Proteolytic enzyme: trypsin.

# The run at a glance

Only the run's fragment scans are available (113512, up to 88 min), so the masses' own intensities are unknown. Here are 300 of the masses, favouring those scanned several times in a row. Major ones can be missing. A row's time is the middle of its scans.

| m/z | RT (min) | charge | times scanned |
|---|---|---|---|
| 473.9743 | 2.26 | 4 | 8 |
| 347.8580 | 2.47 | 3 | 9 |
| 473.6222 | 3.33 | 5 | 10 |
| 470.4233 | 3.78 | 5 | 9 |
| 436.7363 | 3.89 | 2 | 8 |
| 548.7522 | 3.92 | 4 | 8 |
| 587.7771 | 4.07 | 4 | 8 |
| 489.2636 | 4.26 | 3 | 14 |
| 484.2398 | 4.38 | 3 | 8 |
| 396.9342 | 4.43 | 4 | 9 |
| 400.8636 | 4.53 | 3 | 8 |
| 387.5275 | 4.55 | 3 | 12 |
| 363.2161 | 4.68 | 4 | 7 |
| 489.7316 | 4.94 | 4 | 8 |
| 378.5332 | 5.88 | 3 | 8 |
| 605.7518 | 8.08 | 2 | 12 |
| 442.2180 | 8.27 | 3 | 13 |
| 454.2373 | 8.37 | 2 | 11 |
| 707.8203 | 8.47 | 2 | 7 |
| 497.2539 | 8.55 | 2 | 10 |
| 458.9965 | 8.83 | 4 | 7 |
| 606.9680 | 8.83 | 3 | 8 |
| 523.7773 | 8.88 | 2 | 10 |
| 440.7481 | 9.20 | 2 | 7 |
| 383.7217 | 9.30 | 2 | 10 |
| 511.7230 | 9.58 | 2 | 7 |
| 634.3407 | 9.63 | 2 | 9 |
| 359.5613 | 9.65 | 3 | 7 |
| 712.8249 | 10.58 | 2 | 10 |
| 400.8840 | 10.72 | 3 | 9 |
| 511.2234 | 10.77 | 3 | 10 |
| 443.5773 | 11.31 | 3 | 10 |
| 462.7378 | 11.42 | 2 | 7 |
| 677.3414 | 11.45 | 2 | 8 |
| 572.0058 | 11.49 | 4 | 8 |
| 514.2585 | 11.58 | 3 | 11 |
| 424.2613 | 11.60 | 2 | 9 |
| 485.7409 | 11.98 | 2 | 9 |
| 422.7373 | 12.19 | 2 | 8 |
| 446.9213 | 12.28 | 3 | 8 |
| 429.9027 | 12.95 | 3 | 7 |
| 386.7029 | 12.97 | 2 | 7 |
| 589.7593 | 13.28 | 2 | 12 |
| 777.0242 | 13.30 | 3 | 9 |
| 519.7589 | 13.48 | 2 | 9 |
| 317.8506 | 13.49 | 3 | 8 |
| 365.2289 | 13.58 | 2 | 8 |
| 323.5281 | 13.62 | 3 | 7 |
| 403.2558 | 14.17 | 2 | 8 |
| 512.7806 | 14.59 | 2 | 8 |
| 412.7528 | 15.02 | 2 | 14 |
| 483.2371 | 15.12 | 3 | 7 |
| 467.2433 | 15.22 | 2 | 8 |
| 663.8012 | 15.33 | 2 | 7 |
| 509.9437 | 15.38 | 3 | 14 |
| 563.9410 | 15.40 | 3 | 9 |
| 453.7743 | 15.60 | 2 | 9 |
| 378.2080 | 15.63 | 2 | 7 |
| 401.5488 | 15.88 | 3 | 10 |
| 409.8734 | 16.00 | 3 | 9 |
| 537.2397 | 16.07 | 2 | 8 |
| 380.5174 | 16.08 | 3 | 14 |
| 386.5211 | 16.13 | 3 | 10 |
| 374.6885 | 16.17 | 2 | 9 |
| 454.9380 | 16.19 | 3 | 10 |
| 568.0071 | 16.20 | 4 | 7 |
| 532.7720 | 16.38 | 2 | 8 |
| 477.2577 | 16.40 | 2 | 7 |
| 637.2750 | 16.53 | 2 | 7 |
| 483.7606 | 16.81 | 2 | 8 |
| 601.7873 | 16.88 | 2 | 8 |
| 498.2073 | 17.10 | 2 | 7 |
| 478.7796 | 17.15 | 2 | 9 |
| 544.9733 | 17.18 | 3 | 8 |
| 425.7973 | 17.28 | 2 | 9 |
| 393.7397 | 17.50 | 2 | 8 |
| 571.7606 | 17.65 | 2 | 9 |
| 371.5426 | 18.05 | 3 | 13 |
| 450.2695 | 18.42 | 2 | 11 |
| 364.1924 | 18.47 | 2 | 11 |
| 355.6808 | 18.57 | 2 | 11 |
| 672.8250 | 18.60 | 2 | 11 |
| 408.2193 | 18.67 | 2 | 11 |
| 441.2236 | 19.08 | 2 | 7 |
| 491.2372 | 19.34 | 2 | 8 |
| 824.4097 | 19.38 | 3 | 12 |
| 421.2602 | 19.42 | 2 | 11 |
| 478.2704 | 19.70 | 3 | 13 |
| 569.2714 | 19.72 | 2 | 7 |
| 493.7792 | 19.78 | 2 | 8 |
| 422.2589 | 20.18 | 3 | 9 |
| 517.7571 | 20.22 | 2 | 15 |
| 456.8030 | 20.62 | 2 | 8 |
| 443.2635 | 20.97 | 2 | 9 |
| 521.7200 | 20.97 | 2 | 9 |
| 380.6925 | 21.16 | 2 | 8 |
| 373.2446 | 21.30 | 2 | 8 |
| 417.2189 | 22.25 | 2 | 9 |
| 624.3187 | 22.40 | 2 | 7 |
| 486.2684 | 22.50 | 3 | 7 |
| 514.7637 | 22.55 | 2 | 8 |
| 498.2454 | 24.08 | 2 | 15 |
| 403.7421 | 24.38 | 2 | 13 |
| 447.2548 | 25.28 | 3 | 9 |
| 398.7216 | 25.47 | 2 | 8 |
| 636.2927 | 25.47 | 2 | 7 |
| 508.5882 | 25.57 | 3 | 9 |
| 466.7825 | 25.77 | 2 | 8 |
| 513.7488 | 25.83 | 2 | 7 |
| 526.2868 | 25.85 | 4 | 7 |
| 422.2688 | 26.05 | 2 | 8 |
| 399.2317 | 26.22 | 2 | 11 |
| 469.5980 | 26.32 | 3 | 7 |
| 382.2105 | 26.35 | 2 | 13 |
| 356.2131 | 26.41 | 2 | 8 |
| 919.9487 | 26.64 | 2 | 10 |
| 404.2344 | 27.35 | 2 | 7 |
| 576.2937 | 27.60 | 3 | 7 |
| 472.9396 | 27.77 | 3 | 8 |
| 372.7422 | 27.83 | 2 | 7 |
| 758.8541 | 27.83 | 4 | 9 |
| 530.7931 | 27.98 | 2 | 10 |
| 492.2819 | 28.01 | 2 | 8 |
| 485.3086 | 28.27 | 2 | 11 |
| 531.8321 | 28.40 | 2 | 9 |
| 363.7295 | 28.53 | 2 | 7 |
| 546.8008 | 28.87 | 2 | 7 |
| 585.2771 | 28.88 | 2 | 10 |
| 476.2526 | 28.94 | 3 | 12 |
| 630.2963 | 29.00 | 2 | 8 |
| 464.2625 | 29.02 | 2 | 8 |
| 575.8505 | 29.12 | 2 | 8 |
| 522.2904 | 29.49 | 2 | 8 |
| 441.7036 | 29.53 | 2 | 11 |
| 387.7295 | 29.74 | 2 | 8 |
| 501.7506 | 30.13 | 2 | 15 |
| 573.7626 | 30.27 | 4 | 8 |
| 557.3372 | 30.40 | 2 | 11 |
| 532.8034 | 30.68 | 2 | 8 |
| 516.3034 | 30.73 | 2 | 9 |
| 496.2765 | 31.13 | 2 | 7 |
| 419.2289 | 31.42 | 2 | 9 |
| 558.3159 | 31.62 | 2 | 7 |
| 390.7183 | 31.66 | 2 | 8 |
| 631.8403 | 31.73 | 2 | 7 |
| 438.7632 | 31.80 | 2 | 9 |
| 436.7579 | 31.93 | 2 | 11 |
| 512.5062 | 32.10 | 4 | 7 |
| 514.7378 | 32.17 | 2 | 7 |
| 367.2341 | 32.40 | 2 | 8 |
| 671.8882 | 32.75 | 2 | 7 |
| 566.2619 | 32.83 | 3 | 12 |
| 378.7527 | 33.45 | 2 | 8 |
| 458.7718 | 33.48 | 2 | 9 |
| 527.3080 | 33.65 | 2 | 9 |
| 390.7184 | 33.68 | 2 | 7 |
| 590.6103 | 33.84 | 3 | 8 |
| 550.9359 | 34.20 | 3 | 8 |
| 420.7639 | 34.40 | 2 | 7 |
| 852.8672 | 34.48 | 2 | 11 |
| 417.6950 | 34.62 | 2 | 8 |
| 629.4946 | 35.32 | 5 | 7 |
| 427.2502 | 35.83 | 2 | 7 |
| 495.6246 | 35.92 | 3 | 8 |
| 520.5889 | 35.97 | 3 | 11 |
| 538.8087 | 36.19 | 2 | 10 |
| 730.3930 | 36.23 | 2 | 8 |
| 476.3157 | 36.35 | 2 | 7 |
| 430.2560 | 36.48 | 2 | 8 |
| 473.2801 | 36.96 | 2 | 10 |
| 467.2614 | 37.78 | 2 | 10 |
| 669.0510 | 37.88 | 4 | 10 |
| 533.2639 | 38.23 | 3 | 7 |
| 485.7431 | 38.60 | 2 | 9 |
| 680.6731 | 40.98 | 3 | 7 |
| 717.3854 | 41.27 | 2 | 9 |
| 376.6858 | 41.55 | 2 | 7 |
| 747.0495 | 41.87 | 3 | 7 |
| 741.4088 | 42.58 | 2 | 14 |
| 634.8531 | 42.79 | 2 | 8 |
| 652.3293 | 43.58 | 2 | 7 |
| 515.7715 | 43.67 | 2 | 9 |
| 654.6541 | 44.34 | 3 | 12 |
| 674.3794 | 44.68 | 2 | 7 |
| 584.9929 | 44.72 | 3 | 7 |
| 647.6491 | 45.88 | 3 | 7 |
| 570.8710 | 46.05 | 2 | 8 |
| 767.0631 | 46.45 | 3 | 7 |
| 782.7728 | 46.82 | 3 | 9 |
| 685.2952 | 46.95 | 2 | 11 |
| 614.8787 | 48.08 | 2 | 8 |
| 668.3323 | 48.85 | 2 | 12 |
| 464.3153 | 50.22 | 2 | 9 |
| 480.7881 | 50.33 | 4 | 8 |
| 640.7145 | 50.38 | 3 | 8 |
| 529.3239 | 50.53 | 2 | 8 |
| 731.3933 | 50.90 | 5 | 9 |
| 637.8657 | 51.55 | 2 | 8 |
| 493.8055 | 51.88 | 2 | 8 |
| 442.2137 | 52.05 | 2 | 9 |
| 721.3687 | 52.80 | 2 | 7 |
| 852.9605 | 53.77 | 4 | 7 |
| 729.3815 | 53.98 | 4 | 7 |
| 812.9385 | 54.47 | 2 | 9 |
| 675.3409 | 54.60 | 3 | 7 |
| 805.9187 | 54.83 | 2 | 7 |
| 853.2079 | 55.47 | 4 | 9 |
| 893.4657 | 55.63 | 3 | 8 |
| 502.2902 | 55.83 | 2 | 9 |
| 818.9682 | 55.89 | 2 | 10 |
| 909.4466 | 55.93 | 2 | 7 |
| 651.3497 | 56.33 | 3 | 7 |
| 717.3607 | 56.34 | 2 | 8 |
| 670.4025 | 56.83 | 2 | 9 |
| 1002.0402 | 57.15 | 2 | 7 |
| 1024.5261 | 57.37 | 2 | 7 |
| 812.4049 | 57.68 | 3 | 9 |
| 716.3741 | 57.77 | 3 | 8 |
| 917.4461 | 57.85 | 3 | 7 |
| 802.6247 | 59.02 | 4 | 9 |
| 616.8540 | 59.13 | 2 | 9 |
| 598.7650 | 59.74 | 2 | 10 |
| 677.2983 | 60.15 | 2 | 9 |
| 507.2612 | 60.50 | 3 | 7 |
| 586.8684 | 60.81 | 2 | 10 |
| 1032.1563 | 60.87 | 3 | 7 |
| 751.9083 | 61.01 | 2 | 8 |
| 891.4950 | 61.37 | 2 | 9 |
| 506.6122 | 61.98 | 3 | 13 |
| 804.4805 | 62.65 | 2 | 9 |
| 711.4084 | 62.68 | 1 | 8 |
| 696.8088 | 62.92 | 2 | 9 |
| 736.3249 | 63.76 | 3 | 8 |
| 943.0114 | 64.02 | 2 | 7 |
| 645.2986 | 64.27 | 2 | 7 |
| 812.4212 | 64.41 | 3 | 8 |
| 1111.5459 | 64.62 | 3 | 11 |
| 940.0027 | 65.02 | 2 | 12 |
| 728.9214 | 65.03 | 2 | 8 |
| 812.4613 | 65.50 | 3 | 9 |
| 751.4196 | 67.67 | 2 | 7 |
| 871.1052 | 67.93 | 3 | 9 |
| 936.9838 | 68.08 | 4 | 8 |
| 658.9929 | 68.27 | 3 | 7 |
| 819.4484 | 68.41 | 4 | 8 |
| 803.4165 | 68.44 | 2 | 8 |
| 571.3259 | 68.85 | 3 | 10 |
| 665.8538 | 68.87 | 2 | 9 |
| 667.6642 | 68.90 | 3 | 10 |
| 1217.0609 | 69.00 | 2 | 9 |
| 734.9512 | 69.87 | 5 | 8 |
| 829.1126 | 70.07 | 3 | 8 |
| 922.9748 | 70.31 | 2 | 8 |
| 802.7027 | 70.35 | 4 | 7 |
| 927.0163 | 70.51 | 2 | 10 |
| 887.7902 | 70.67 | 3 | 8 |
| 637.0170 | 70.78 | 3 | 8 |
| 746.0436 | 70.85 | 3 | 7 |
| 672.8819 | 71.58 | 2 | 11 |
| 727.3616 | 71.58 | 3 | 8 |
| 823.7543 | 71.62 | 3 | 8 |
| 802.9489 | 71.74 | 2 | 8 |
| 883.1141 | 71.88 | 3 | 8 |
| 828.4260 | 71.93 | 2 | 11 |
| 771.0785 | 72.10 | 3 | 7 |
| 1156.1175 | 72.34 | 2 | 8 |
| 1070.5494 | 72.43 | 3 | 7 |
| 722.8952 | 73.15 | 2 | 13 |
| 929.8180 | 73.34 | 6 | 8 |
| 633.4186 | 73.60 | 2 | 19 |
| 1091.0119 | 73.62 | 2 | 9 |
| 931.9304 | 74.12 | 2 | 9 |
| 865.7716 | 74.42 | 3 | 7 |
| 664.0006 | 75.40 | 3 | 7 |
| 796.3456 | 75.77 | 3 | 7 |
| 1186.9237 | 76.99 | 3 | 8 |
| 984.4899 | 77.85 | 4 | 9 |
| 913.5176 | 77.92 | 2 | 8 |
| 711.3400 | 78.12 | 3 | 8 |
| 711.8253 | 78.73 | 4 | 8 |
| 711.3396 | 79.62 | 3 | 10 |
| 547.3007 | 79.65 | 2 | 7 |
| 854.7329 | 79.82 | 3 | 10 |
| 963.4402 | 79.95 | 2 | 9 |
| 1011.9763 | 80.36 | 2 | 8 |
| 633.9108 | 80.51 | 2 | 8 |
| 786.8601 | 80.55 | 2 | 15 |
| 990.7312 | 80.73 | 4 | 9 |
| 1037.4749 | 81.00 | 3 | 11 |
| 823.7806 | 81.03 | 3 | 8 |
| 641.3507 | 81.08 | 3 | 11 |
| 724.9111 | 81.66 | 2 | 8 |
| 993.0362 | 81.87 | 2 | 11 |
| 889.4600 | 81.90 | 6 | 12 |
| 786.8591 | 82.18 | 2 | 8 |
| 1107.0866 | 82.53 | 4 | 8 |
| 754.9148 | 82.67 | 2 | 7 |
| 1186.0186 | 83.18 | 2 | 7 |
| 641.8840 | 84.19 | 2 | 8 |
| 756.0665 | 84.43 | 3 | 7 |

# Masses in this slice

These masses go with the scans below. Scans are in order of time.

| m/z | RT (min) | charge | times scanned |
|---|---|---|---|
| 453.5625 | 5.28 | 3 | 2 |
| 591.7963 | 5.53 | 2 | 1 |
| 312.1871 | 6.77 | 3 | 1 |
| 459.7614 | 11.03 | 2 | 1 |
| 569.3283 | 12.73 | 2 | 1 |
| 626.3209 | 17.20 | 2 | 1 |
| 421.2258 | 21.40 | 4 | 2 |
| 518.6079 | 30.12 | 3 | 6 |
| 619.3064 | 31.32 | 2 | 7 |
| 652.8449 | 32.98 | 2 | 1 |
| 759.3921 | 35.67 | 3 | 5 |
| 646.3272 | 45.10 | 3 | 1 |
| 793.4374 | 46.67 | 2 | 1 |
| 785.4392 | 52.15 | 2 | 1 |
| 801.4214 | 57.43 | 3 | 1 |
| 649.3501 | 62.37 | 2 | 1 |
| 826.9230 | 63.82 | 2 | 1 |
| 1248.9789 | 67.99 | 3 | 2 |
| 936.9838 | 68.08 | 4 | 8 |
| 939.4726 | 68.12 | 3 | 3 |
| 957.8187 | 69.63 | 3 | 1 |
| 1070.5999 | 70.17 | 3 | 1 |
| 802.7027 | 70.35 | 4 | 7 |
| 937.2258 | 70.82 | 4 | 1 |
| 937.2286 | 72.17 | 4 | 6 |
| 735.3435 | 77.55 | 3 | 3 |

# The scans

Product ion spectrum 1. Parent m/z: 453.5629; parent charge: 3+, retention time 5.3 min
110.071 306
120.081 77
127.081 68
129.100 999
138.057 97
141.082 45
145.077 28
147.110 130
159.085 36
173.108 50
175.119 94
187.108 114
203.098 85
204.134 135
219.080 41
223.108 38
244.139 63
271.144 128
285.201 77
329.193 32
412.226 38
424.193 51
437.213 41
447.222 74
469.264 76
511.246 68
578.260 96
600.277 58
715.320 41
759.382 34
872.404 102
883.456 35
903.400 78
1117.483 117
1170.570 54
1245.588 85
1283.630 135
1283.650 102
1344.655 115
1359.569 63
Fragment ions: 110.071: imm. H | 187.108: y2-NH3 | 204.134: y2 | 447.222: y5 | 578.260: y6 | 715.320: y7 | 903.400: y9 | 1245.588: y12
ID: IKDVSTHMGADGK 0.99

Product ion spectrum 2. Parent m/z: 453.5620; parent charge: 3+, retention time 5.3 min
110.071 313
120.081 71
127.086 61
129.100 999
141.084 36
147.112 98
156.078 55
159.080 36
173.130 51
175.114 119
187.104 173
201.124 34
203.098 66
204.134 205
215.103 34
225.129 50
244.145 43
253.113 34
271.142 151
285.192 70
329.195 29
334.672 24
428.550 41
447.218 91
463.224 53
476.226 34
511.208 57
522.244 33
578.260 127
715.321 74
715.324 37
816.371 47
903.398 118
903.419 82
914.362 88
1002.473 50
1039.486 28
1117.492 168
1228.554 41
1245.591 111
The same precursor as scan 1 and at about the same time. The peaks in common include that scan's y2, y5, y6, y7, y9 and y12.
Fragment ions: 110.071: imm. H | 147.112: y1 | 204.134: y2 | 215.103: internal-DV | 447.218: y5 | 578.260: y6 | 715.321: y7 | 816.371: y8 | 903.398: y9 | 1002.473: y10 | 1117.492: y11 | 1228.554: y12-NH3 | 1245.591: y12
ID: IKDVSTHMGADGK 0.99

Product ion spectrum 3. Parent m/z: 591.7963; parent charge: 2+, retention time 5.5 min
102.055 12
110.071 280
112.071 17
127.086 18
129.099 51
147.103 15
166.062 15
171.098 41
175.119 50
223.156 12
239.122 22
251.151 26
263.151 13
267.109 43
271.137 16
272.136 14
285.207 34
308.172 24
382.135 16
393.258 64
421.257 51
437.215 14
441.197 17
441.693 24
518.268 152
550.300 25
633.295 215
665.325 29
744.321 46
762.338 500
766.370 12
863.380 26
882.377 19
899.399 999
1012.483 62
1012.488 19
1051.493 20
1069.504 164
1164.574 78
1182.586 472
Fragment ions: 102.055: imm. E | 110.071: imm. H | 175.119: y1 | 223.156: internal-IH-CO | 251.151: internal-IH | 267.109: internal-HE | 272.136: y2-NH3 | 308.172: internal-GIH | 382.135: internal-HED | 393.258: a4 | 421.257: b4 | 437.215: internal-GIHE | 441.197: y7-H2O++ | 441.693: y7-NH3++ | 518.268: y4 | 550.300: b5 | 633.295: y5 | 665.325: b6 | 744.321: y6-H2O | 762.338: y6 | 766.370: b7 | 882.377: y7-NH3 | 899.399: y7 | 1012.483: y8 | 1051.493: y9-H2O | 1069.504: y9 | 1182.586: precursor
ID: LGIHEDTQNR 0.99

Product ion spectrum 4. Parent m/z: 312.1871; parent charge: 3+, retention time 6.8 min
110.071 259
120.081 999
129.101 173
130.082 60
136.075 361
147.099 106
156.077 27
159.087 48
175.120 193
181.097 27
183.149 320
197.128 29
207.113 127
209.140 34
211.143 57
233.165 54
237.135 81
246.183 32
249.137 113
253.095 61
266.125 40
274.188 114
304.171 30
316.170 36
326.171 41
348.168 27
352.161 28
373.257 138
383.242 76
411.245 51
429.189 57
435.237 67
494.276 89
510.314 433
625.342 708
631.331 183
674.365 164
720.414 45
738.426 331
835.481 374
Fragment ions: 110.071: imm. H | 175.120: y1 | 183.149: internal-PI-CO | 197.128: b2 | 209.140: internal-HV-CO | 211.143: internal-PI | 237.135: internal-HV | 253.095: internal-DH | 274.188: y2 | 304.171: y5-H2O++ | 326.171: internal-PID | 352.161: internal-DHV | 373.257: y3 | 510.314: y4 | 625.342: y5 | 720.414: y6-H2O | 738.426: y6 | 835.481: y7
ID: VPIDHVVR 0.99

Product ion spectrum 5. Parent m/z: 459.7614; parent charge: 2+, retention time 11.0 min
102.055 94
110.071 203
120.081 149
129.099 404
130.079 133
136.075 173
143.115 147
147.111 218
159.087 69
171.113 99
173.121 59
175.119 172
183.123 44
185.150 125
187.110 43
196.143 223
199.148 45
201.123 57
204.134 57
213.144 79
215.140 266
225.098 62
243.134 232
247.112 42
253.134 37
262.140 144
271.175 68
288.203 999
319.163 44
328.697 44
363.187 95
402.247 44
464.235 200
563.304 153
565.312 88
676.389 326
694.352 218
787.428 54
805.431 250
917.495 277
Fragment ions: 102.055: imm. E | 147.111: y1 | 215.140: a2 | 243.134: b2 | 262.140: y2 | 363.187: y3 | 464.235: y4 | 563.304: y5 | 676.389: y6 | 787.428: y7-H2O | 805.431: y7
ID: IEIVTTDK 0.99

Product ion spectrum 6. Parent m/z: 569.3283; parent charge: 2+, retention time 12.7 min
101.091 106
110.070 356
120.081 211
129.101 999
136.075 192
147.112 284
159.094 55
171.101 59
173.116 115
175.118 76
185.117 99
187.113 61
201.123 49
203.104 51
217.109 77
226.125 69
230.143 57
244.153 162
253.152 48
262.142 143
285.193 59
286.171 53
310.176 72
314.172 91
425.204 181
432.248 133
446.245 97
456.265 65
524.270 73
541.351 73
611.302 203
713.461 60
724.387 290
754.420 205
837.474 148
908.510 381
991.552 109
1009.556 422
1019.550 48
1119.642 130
Fragment ions: 129.101: y1-H2O | 136.075: imm. Y | 147.112: y1 | 201.123: internal-LS | 262.142: y2 | 425.204: y3 | 446.245: y8-NH3++ | 524.270: y4 | 611.302: y5 | 713.461: b7 | 724.387: y6 | 837.474: y7 | 908.510: y8 | 991.552: b9 | 1009.556: y9
ID: KTAILSVYDK 0.99

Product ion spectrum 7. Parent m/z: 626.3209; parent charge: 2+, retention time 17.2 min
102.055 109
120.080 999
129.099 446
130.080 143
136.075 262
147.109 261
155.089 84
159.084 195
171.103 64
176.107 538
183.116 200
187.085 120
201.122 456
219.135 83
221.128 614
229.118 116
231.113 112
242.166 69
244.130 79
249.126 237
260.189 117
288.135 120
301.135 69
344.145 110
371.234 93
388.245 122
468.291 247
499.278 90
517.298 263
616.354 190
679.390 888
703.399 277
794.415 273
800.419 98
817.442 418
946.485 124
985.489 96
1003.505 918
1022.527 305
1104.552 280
Fragment ions: 102.055: imm. E | 120.080: imm. F | 201.122: internal-VE-CO | 221.128: a2 | 229.118: internal-VE | 231.113: b2-H2O | 249.126: b2 | 288.135: b3-H2O | 371.234: y3-NH3 | 517.298: y4 | 703.399: y6 | 800.419: y7-NH3 | 817.442: y7 | 946.485: y8 | 985.489: y9-H2O | 1003.505: y9 | 1104.552: y10
ID: FTGENSVEQIK 0.90

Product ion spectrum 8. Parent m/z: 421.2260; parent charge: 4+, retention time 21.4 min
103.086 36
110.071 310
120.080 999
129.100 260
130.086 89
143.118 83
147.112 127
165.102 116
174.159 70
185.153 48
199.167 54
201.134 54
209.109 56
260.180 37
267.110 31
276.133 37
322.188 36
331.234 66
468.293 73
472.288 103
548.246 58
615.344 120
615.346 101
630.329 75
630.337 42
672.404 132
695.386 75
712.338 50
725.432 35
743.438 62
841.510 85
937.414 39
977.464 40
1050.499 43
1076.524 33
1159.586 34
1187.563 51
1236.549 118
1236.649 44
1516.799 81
Fragment ions: 110.071: imm. H | 120.080: imm. F | 130.086: y1-NH3 | 147.112: y1 | 267.110: internal-HE | 276.133: b2 | 322.188: internal-LHA | 331.234: y3 | 468.293: y4 | 712.338: b6 | 1236.649: y10 | 1516.799: y13-H2O
ID: FQAVHEFQNLHALK 0.80; alternatively FQAVHEFQNLHAIK 0.10
Leucine and isoleucine cannot be told apart here.

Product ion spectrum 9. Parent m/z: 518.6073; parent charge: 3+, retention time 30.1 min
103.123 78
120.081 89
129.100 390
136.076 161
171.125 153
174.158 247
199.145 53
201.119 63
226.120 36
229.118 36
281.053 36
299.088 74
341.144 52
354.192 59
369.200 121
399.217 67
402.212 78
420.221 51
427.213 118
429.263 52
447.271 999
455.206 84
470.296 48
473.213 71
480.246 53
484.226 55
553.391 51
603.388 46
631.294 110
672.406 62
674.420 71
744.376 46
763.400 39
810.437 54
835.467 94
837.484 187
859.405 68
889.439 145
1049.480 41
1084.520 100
Fragment ions: 120.081: imm. F | 369.200: y3 | 470.296: b4 | 484.226: y4 | 631.294: y5 | 744.376: y6 | 810.437: b7 | 859.405: y7 | 1084.520: y9
ID: KVELPQDLFDHGR 0.99

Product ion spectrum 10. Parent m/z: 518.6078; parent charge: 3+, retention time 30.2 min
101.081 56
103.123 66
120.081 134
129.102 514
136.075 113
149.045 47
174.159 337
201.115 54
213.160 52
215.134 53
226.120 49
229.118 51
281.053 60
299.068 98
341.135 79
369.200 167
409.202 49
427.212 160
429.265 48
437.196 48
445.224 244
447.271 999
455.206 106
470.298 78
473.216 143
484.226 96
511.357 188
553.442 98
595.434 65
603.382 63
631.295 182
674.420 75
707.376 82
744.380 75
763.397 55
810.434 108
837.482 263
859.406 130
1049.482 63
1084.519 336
The same precursor as scan 9 and at about the same time. Recurring here: scan 9's b4, b7, y3, y4, y5, y6, y7 and y9.
Fragment ions: 120.081: imm. F | 369.200: y3 | 470.298: b4 | 484.226: y4 | 631.295: y5 | 744.380: y6 | 810.434: b7 | 859.406: y7 | 1084.519: y9
ID: KVELPQDLFDHGR 0.99

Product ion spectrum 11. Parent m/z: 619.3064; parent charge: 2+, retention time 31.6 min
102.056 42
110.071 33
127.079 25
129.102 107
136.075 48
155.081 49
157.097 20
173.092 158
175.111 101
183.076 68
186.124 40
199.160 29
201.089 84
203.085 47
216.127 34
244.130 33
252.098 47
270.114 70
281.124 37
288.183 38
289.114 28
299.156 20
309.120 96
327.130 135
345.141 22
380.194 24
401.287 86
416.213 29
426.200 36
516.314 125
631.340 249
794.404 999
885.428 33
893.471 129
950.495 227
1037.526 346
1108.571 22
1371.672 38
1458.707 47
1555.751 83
Fragment ions: 102.056: a1 | 129.102: internal-GV-CO | 136.075: imm. Y | 157.097: internal-GV | 173.092: a2 | 183.076: b2-H2O | 201.089: b2 | 244.130: internal-SGV | 327.130: b4-H2O | 345.141: b4 | 401.287: y3 | 426.200: b5-H2O | 516.314: y4 | 631.340: y5 | 794.404: y6 | 893.471: y7 | 950.495: y8 | 1037.526: y9 | 1108.571: y10
ID: EASGVYDDLIR 0.99

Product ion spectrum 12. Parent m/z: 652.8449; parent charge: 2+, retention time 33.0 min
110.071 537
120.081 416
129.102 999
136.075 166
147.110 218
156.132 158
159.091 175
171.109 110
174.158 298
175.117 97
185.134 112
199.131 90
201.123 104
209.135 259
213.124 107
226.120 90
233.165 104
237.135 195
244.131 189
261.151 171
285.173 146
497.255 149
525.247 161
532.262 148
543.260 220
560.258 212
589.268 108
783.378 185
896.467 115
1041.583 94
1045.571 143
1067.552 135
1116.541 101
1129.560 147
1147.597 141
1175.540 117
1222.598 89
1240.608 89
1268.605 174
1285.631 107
Fragment ions: 110.071: imm. H | 120.081: imm. F | 129.102: y1-H2O | 147.110: y1 | 237.135: b2 | 244.131: y2-NH3 | 261.151: y2 | 783.378: b7 | 896.467: b8 | 1067.552: y9
ID: HVEQAFALFNK at M+1 0.99

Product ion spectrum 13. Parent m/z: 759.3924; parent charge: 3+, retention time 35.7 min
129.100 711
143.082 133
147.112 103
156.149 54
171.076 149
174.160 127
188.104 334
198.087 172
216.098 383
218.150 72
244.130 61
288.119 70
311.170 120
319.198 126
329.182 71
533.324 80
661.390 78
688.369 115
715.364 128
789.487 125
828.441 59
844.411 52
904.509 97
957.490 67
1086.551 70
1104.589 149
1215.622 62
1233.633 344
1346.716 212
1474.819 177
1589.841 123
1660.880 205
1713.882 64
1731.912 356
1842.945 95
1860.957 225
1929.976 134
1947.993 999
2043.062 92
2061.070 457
Fragment ions: 143.082: internal-AA | 147.112: y1 | 188.104: a2 | 198.087: b2-H2O | 216.098: b2 | 218.150: y2 | 244.130: internal-DK | 288.119: internal-SEA | 311.170: b3-H2O | 319.198: y3 | 329.182: b3 | 533.324: y5 | 661.390: y6 | 789.487: y7 | 904.509: y8 | 1104.589: y10 | 1215.622: y11-H2O | 1233.633: y11 | 1346.716: y12 | 1474.819: y13 | 1589.841: y14 | 1660.880: y15 | 1731.912: y16 | 1842.945: y17-H2O | 1860.957: y17 | 1929.976: y18-H2O | 1947.993: y18 | 2043.062: y19-H2O | 2061.070: y19
ID: NTLSEAADKIEEADKQTLTAK 0.99

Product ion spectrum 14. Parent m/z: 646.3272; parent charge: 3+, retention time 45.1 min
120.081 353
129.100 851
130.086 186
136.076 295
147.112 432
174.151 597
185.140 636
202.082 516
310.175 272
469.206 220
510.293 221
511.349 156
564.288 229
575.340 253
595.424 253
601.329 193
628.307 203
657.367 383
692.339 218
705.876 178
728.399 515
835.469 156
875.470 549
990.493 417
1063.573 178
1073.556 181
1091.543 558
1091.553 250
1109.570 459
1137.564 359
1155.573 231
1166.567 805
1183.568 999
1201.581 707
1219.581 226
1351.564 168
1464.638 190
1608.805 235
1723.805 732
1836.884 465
Fragment ions: 130.086: y1-NH3 | 136.076: imm. Y | 147.112: y1 | 310.175: b3-H2O | 1608.805: y13 | 1723.805: y14 | 1836.884: y15
ID: VLDEYRDIEDADELIK at M+1 0.60

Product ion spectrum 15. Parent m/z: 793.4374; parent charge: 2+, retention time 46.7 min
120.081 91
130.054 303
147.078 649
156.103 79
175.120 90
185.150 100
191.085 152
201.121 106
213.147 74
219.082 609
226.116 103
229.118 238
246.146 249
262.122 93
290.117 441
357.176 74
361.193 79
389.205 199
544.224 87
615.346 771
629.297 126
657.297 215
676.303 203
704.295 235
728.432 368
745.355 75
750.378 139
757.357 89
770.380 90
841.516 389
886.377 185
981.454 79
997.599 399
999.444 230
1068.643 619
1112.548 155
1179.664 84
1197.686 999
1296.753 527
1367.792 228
Fragment ions: 175.120: y1 | 191.085: a2 | 219.082: b2 | 229.118: internal-VE | 262.122: a3 | 290.117: b3 | 357.176: internal-EAK(fo) | 615.346: y5 | 728.432: y6 | 745.355: b7 | 841.516: y7 | 997.599: y8 | 1068.643: y9 | 1179.664: y10-H2O | 1197.686: y10 | 1296.753: y11 | 1367.792: y12
ID: M(ox)AAVEAK(fo)LLPETLR 0.90

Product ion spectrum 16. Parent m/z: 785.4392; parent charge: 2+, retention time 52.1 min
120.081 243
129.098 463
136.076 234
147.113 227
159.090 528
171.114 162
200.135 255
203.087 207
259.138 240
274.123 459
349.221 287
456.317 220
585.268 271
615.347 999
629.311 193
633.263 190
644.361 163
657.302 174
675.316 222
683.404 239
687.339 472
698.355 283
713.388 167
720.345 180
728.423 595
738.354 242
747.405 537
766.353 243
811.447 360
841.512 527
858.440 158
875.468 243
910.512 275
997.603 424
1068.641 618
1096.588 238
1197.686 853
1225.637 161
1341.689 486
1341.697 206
Compared with scan 15, the neutral mass is about 16.00 Da lighter. Recurring here: scan 15's y5, y6, y7, y8, y9 and y10. Moved by the same mass: scan 15's b2 to 203.087, b3 to 274.123.
Fragment ions: 203.087: b2 | 274.123: b3 | 615.347: y5 | 728.423: y6 | 841.512: y7 | 997.603: y8 | 1068.641: y9 | 1197.686: y10
ID: MAAVEAK(fo)LLPETLR 0.90

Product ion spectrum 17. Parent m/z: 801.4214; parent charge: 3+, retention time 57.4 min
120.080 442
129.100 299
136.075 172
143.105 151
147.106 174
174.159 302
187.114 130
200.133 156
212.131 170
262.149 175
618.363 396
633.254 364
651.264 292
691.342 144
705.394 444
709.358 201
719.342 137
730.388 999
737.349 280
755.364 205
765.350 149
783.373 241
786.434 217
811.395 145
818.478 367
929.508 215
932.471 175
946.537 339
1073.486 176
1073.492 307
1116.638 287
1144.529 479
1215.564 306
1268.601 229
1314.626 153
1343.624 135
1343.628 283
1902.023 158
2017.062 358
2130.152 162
Fragment ions: 120.080: imm. F | 618.363: y5 | 705.394: y6 | 811.395: b8 | 818.478: y7 | 929.508: y8-NH3 | 932.471: b19-H2O++ | 946.537: y8 | 1073.492: b10 | 1116.638: y10 | 1144.529: b11 | 1215.564: b12 | 1268.601: b13-H2O | 1343.624: b14
ID: LGDTHSSIFDAAAGIQLSPQFVK 0.90

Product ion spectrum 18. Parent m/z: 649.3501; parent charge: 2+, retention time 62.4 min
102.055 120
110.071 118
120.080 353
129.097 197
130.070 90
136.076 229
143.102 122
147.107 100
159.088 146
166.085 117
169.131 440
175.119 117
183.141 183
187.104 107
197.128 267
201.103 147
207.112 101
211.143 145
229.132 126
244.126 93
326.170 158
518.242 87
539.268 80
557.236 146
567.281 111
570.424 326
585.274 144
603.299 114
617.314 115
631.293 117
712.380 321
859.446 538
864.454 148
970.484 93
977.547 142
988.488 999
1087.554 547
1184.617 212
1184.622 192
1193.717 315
Fragment ions: 102.055: imm. E | 120.080: imm. F | 175.119: y1 | 197.128: internal-PV | 211.143: b2 | 326.170: internal-PVE | 712.380: y6 | 859.446: y7 | 970.484: y8-H2O | 988.488: y8 | 1087.554: y9 | 1184.617: y10
ID: IPVEFGSFFVR 0.99

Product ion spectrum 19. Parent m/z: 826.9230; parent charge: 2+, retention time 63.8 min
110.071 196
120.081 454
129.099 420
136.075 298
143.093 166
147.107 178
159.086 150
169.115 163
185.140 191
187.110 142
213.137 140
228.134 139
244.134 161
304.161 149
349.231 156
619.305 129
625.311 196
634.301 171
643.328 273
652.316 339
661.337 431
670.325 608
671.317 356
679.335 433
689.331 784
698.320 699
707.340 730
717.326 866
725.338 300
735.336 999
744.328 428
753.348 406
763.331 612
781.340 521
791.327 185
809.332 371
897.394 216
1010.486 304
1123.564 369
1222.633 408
Fragment ions: 136.075: imm. Y | 304.161: y2 | 619.305: y5 | 897.394: y7 | 1010.486: y8 | 1123.564: y9 | 1222.633: y10
ID: GAMGIVLIYDVTDER at M+1 0.90

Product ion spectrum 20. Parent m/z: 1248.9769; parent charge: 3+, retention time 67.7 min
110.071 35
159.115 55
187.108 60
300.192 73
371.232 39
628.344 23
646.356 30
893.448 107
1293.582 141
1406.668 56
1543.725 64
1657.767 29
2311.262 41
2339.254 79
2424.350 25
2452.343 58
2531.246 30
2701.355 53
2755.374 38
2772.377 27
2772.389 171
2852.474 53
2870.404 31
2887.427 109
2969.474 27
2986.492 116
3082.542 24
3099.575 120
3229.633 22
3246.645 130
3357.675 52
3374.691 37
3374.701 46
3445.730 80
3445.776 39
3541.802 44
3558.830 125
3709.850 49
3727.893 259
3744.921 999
Fragment ions: 110.071: imm. H | 159.115: a2 | 187.108: b2 | 300.192: b3 | 371.232: b4 | 628.344: b6-H2O | 646.356: b6 | 893.448: y8 | 1293.582: y12 | 1406.668: y13 | 1543.725: y14 | 1657.767: y15 | 2311.262: a22 | 2339.254: b22 | 2424.350: a23 | 2452.343: b23 | 2531.246: y23 | 2701.355: y25 | 2755.374: y26-NH3 | 2772.377: y26 | 2852.474: b27 | 2870.404: y27-NH3 | 2887.427: y27 | 2969.474: y28-NH3 | 2986.492: y28 | 3082.542: y29-NH3 | 3099.575: y29 | 3229.633: y30-NH3 | 3246.645: y30 | 3357.675: y31-NH3 | 3374.691: y31 | 3445.730: y32 | 3541.802: y33-NH3 | 3558.830: y33 | 3744.921: precursor
ID: SVLAQFLVDAGIRPVSIASYNHLGNNDGYNLSSPR 0.90

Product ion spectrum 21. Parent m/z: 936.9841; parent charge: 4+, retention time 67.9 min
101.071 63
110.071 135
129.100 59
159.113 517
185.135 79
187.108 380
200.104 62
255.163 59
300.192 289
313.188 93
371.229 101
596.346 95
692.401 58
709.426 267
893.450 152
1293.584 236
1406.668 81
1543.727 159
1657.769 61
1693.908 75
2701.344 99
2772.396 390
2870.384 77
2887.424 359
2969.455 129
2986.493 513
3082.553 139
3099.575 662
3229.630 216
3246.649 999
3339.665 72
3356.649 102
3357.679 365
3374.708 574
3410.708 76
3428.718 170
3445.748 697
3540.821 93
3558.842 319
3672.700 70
The same neutral mass as scan 20, at another charge and at about the same time. Shared peaks include that scan's y26, y27, y28, y29, y30, y31, y32 and y33.
Fragment ions: 101.071: imm. Q | 110.071: imm. H | 159.113: a2 | 187.108: b2 | 200.104: internal-AQ | 300.192: b3 | 313.188: internal-LAQ | 371.229: b4 | 893.450: y8 | 1293.584: y12 | 1406.668: y13 | 1543.727: y14 | 1657.769: y15 | 2701.344: y25 | 2772.396: y26 | 2870.384: y27-NH3 | 2887.424: y27 | 2969.455: y28-NH3 | 2986.493: y28 | 3082.553: y29-NH3 | 3099.575: y29 | 3229.630: y30-NH3 | 3246.649: y30 | 3356.649: y31-H2O | 3357.679: y31-NH3 | 3374.708: y31 | 3428.718: y32-NH3 | 3445.748: y32 | 3540.821: y33-H2O | 3558.842: y33
ID: SVLAQFLVDAGIRPVSIASYNHLGNNDGYNLSSPR 0.90

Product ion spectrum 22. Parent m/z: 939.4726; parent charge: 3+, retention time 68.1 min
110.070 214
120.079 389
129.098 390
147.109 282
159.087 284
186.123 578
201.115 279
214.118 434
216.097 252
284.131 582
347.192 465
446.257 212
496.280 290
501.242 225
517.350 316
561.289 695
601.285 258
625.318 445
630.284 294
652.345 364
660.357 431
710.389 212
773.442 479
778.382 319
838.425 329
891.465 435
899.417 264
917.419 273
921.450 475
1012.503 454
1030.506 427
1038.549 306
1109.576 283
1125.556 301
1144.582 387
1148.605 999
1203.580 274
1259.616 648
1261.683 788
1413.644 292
Fragment ions: 347.192: y3 | 446.257: y4 | 561.289: y5 | 660.357: y6 | 773.442: y7 | 899.417: b9-H2O | 917.419: b9 | 1012.503: b10-H2O | 1030.506: b10 | 1144.582: y10 | 1259.616: y11
ID: SATIEEQTGLIVDSLDDQQLVDVAEK 0.90

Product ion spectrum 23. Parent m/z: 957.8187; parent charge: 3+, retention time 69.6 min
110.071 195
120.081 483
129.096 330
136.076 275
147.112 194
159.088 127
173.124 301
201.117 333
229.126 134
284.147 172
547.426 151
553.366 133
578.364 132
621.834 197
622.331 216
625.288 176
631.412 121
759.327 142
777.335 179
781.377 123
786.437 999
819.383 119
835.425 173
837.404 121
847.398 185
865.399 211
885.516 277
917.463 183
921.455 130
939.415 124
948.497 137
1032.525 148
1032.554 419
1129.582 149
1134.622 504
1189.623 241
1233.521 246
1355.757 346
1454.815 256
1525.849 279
Fragment ions: 110.071: imm. H | 120.081: imm. F | 147.112: y1 | 621.834: b11++ | 622.331: b11++ iso1 | 1032.525: b9 | 1129.582: b10 | 1233.521: y12 | 1355.757: b12 | 1454.815: b13 | 1525.849: b14
ID: AHPSLEHFLPIIVALGAAEQN(deam)GDDVEK 0.70

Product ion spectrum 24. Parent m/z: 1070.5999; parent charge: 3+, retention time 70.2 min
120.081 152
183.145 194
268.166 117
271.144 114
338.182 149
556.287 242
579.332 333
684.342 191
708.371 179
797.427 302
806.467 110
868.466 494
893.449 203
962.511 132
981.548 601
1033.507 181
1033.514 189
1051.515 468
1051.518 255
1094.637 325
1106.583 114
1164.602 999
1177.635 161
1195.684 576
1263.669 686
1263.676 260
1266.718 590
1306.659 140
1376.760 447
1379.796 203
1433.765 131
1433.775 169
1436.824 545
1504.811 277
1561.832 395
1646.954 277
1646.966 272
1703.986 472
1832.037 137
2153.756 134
Fragment ions: 268.166: internal-GPI | 338.182: b3 | 556.287: y6 | 579.332: b5 | 684.342: y7 | 708.371: b6 | 797.427: y8 | 868.466: y9 | 893.449: b8 | 981.548: y10 | 1033.507: b10-H2O | 1051.518: b10 | 1094.637: y11 | 1164.602: b11 | 1195.684: y12 | 1263.669: b12 | 1266.718: y13 | 1376.760: b13 | 1379.796: y14 | 1433.775: b14 | 1436.824: y15 | 1504.811: b15 | 1561.832: b16 | 1646.954: y17 | 1703.986: y18 | 1832.037: y20
ID: ISHLQEGQSALVLGAGPIGLATILALQGHGASK at M+2 0.99

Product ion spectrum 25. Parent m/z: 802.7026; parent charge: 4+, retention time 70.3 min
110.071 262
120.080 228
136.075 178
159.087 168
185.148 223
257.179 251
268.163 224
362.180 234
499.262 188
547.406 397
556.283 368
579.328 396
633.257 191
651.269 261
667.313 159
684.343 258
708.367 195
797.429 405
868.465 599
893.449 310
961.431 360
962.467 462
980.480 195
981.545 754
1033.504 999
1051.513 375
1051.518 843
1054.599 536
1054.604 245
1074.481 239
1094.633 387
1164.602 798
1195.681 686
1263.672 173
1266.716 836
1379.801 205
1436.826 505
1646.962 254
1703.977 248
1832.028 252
Fragment ions: 110.071: imm. H | 499.262: y5 | 556.283: y6 | 579.328: b5 | 667.313: y7-NH3 | 684.343: y7 | 708.367: b6 | 797.429: y8 | 868.465: y9 | 893.449: b8 | 962.467: b9-H2O | 980.480: b9 | 981.545: y10 | 1033.504: b10-H2O | 1051.518: b10 | 1094.633: y11 | 1164.602: b11 | 1195.681: y12 | 1263.672: b12 | 1266.716: y13 | 1379.801: y14 | 1436.826: y15 | 1646.962: y17 | 1703.977: y18 | 1832.028: y20
ID: ISHLQEGQSALVLGAGPIGLATILALQGHGASK 0.99

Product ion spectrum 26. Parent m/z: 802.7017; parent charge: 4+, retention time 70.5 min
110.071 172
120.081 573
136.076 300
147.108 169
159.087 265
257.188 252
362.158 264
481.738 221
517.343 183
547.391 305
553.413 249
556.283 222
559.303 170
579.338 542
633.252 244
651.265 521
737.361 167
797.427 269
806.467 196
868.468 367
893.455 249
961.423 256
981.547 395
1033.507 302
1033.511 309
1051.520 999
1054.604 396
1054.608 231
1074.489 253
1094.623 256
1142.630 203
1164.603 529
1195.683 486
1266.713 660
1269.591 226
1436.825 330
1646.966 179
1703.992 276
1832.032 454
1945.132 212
The same precursor as scan 25 and at about the same time. The peaks in common include scan 25's y10, y11, y12, y13, y15, y17, y18 and y20.
Fragment ions: 110.071: imm. H | 481.738: b9-H2O++ | 556.283: y6 | 797.427: y8 | 868.468: y9 | 893.455: b8 | 981.547: y10 | 1033.507: b10-H2O | 1051.520: b10 | 1094.623: y11 | 1164.603: b11 | 1195.683: y12 | 1266.713: y13 | 1436.825: y15 | 1646.966: y17 | 1703.992: y18 | 1832.032: y20 | 1945.132: y21
ID: ISHLQEGQSALVLGAGPIGLATILALQGHGASK 0.90

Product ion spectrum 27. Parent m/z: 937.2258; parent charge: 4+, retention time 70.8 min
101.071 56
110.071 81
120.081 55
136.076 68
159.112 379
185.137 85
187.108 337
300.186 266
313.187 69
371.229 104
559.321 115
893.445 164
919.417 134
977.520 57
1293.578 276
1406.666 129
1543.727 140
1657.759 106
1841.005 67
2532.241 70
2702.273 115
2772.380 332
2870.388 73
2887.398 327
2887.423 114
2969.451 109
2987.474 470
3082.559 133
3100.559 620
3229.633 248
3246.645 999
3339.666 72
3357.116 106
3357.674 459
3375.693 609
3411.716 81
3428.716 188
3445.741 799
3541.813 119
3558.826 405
Fragment ions: 110.071: imm. H | 120.081: imm. F | 136.076: imm. Y | 159.112: a2 | 187.108: b2 | 371.229: b4 | 559.321: y5 | 893.445: y8 | 1293.578: y12 | 1406.666: y13 | 1543.727: y14 | 1657.759: y15 | 2772.380: y26 | 2870.388: y27-NH3 | 2887.398: y27 | 2969.451: y28-NH3 | 3082.559: y29-NH3 | 3229.633: y30-NH3 | 3246.645: y30 | 3357.674: y31-H2O | 3375.693: y31 | 3428.716: y32-H2O | 3541.813: y33-H2O
ID: SVLAQ(deam)FLVDAGIRPVSIASYNHLGNNDGYNLSSPR 0.25; alternatively SVLAQFLVDAGIRPVSIASYN(deam)HLGNNDGYNLSSPR 0.15
The fragments leave the site open.

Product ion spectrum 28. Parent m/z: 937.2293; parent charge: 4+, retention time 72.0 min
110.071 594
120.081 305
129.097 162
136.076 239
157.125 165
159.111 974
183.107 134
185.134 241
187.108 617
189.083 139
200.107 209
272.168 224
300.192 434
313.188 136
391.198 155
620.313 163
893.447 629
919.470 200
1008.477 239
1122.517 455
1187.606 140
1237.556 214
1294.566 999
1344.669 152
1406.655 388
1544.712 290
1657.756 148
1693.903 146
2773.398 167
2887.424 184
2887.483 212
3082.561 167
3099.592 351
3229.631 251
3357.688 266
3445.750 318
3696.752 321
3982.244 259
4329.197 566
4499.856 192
Compared with scan 20, this peptide measures about 0.98 Da heavier. The peaks in common include that scan's b2, b3 and y8. Shifted by that mass: scan 20's y12 to 1294.566, y14 to 1544.712.
Fragment ions: 110.071: imm. H | 120.081: imm. F | 136.076: imm. Y | 159.111: a2 | 187.108: b2 | 272.168: y2 | 300.192: b3 | 313.188: internal-LAQ | 391.198: internal-YNL | 893.447: y8 | 1008.477: y9 | 1122.517: y10 | 1237.556: y11 | 1294.566: y12 | 1544.712: y14 | 3082.561: y29-H2O | 3229.631: y30-H2O | 3357.688: y31-H2O
ID: SVLAQFLVDAGIRPVSIASYNHLGN(deam)NDGYNLSSPR 0.85

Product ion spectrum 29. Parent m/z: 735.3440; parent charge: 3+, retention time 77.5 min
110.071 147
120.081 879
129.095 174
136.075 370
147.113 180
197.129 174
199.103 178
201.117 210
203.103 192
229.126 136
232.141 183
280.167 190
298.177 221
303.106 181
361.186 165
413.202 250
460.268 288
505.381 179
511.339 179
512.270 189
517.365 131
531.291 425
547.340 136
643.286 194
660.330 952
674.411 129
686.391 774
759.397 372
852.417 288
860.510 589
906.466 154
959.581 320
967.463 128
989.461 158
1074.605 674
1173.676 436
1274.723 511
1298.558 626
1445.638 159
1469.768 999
Fragment ions: 110.071: imm. H | 120.081: imm. F | 232.141: y2 | 303.106: b2 | 361.186: y3 | 531.291: y5 | 660.330: y6 | 759.397: y7 | 852.417: b7 | 906.466: y8 | 967.463: b8 | 1298.558: b11 | 1445.638: b12
ID: (ac)-MEVVTHIDESDFVEAVEGR 0.99

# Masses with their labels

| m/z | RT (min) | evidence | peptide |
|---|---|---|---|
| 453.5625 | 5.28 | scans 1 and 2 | IKDVSTHMGADGK |
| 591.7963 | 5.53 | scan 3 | LGIHEDTQNR |
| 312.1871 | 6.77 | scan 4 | VPIDHVVR |
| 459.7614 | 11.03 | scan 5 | IEIVTTDK |
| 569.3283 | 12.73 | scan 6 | KTAILSVYDK |
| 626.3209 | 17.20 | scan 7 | FTGENSVEQIK |
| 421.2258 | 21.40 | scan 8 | FQAVHEFQNLHALK (I or L uncertain) |
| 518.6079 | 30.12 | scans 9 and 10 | KVELPQDLFDHGR |
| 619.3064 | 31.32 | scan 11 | EASGVYDDLIR |
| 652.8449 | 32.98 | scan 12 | HVEQAFALFNK at M+1 |
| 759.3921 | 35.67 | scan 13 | NTLSEAADKIEEADKQTLTAK |
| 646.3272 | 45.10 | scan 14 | VLDEYRDIEDADELIK at M+1 (uncertain) |
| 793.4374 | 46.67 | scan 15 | M(ox)AAVEAK(fo)LLPETLR |
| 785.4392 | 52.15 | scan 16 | MAAVEAK(fo)LLPETLR |
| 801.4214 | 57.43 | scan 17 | LGDTHSSIFDAAAGIQLSPQFVK |
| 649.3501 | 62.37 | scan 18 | IPVEFGSFFVR |
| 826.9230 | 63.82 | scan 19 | GAMGIVLIYDVTDER at M+1 |
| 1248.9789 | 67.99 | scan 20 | SVLAQFLVDAGIRPVSIASYNHLGNNDGYNLSSPR |
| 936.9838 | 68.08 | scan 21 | SVLAQFLVDAGIRPVSIASYNHLGNNDGYNLSSPR |
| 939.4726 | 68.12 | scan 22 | SATIEEQTGLIVDSLDDQQLVDVAEK |
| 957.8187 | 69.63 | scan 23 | AHPSLEHFLPIIVALGAAEQN(deam)GDDVEK (uncertain) |
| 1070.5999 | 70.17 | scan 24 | ISHLQEGQSALVLGAGPIGLATILALQGHGASK at M+2 |
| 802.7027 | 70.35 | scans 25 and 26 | ISHLQEGQSALVLGAGPIGLATILALQGHGASK |
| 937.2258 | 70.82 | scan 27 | SVLAQ(deam)FLVDAGIRPVSIASYNHLGNNDGYNLSSPR (only a guess) |
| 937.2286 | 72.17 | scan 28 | SVLAQFLVDAGIRPVSIASYNHLGN(deam)NDGYNLSSPR |
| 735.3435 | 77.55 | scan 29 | (ac)-MEVVTHIDESDFVEAVEGR |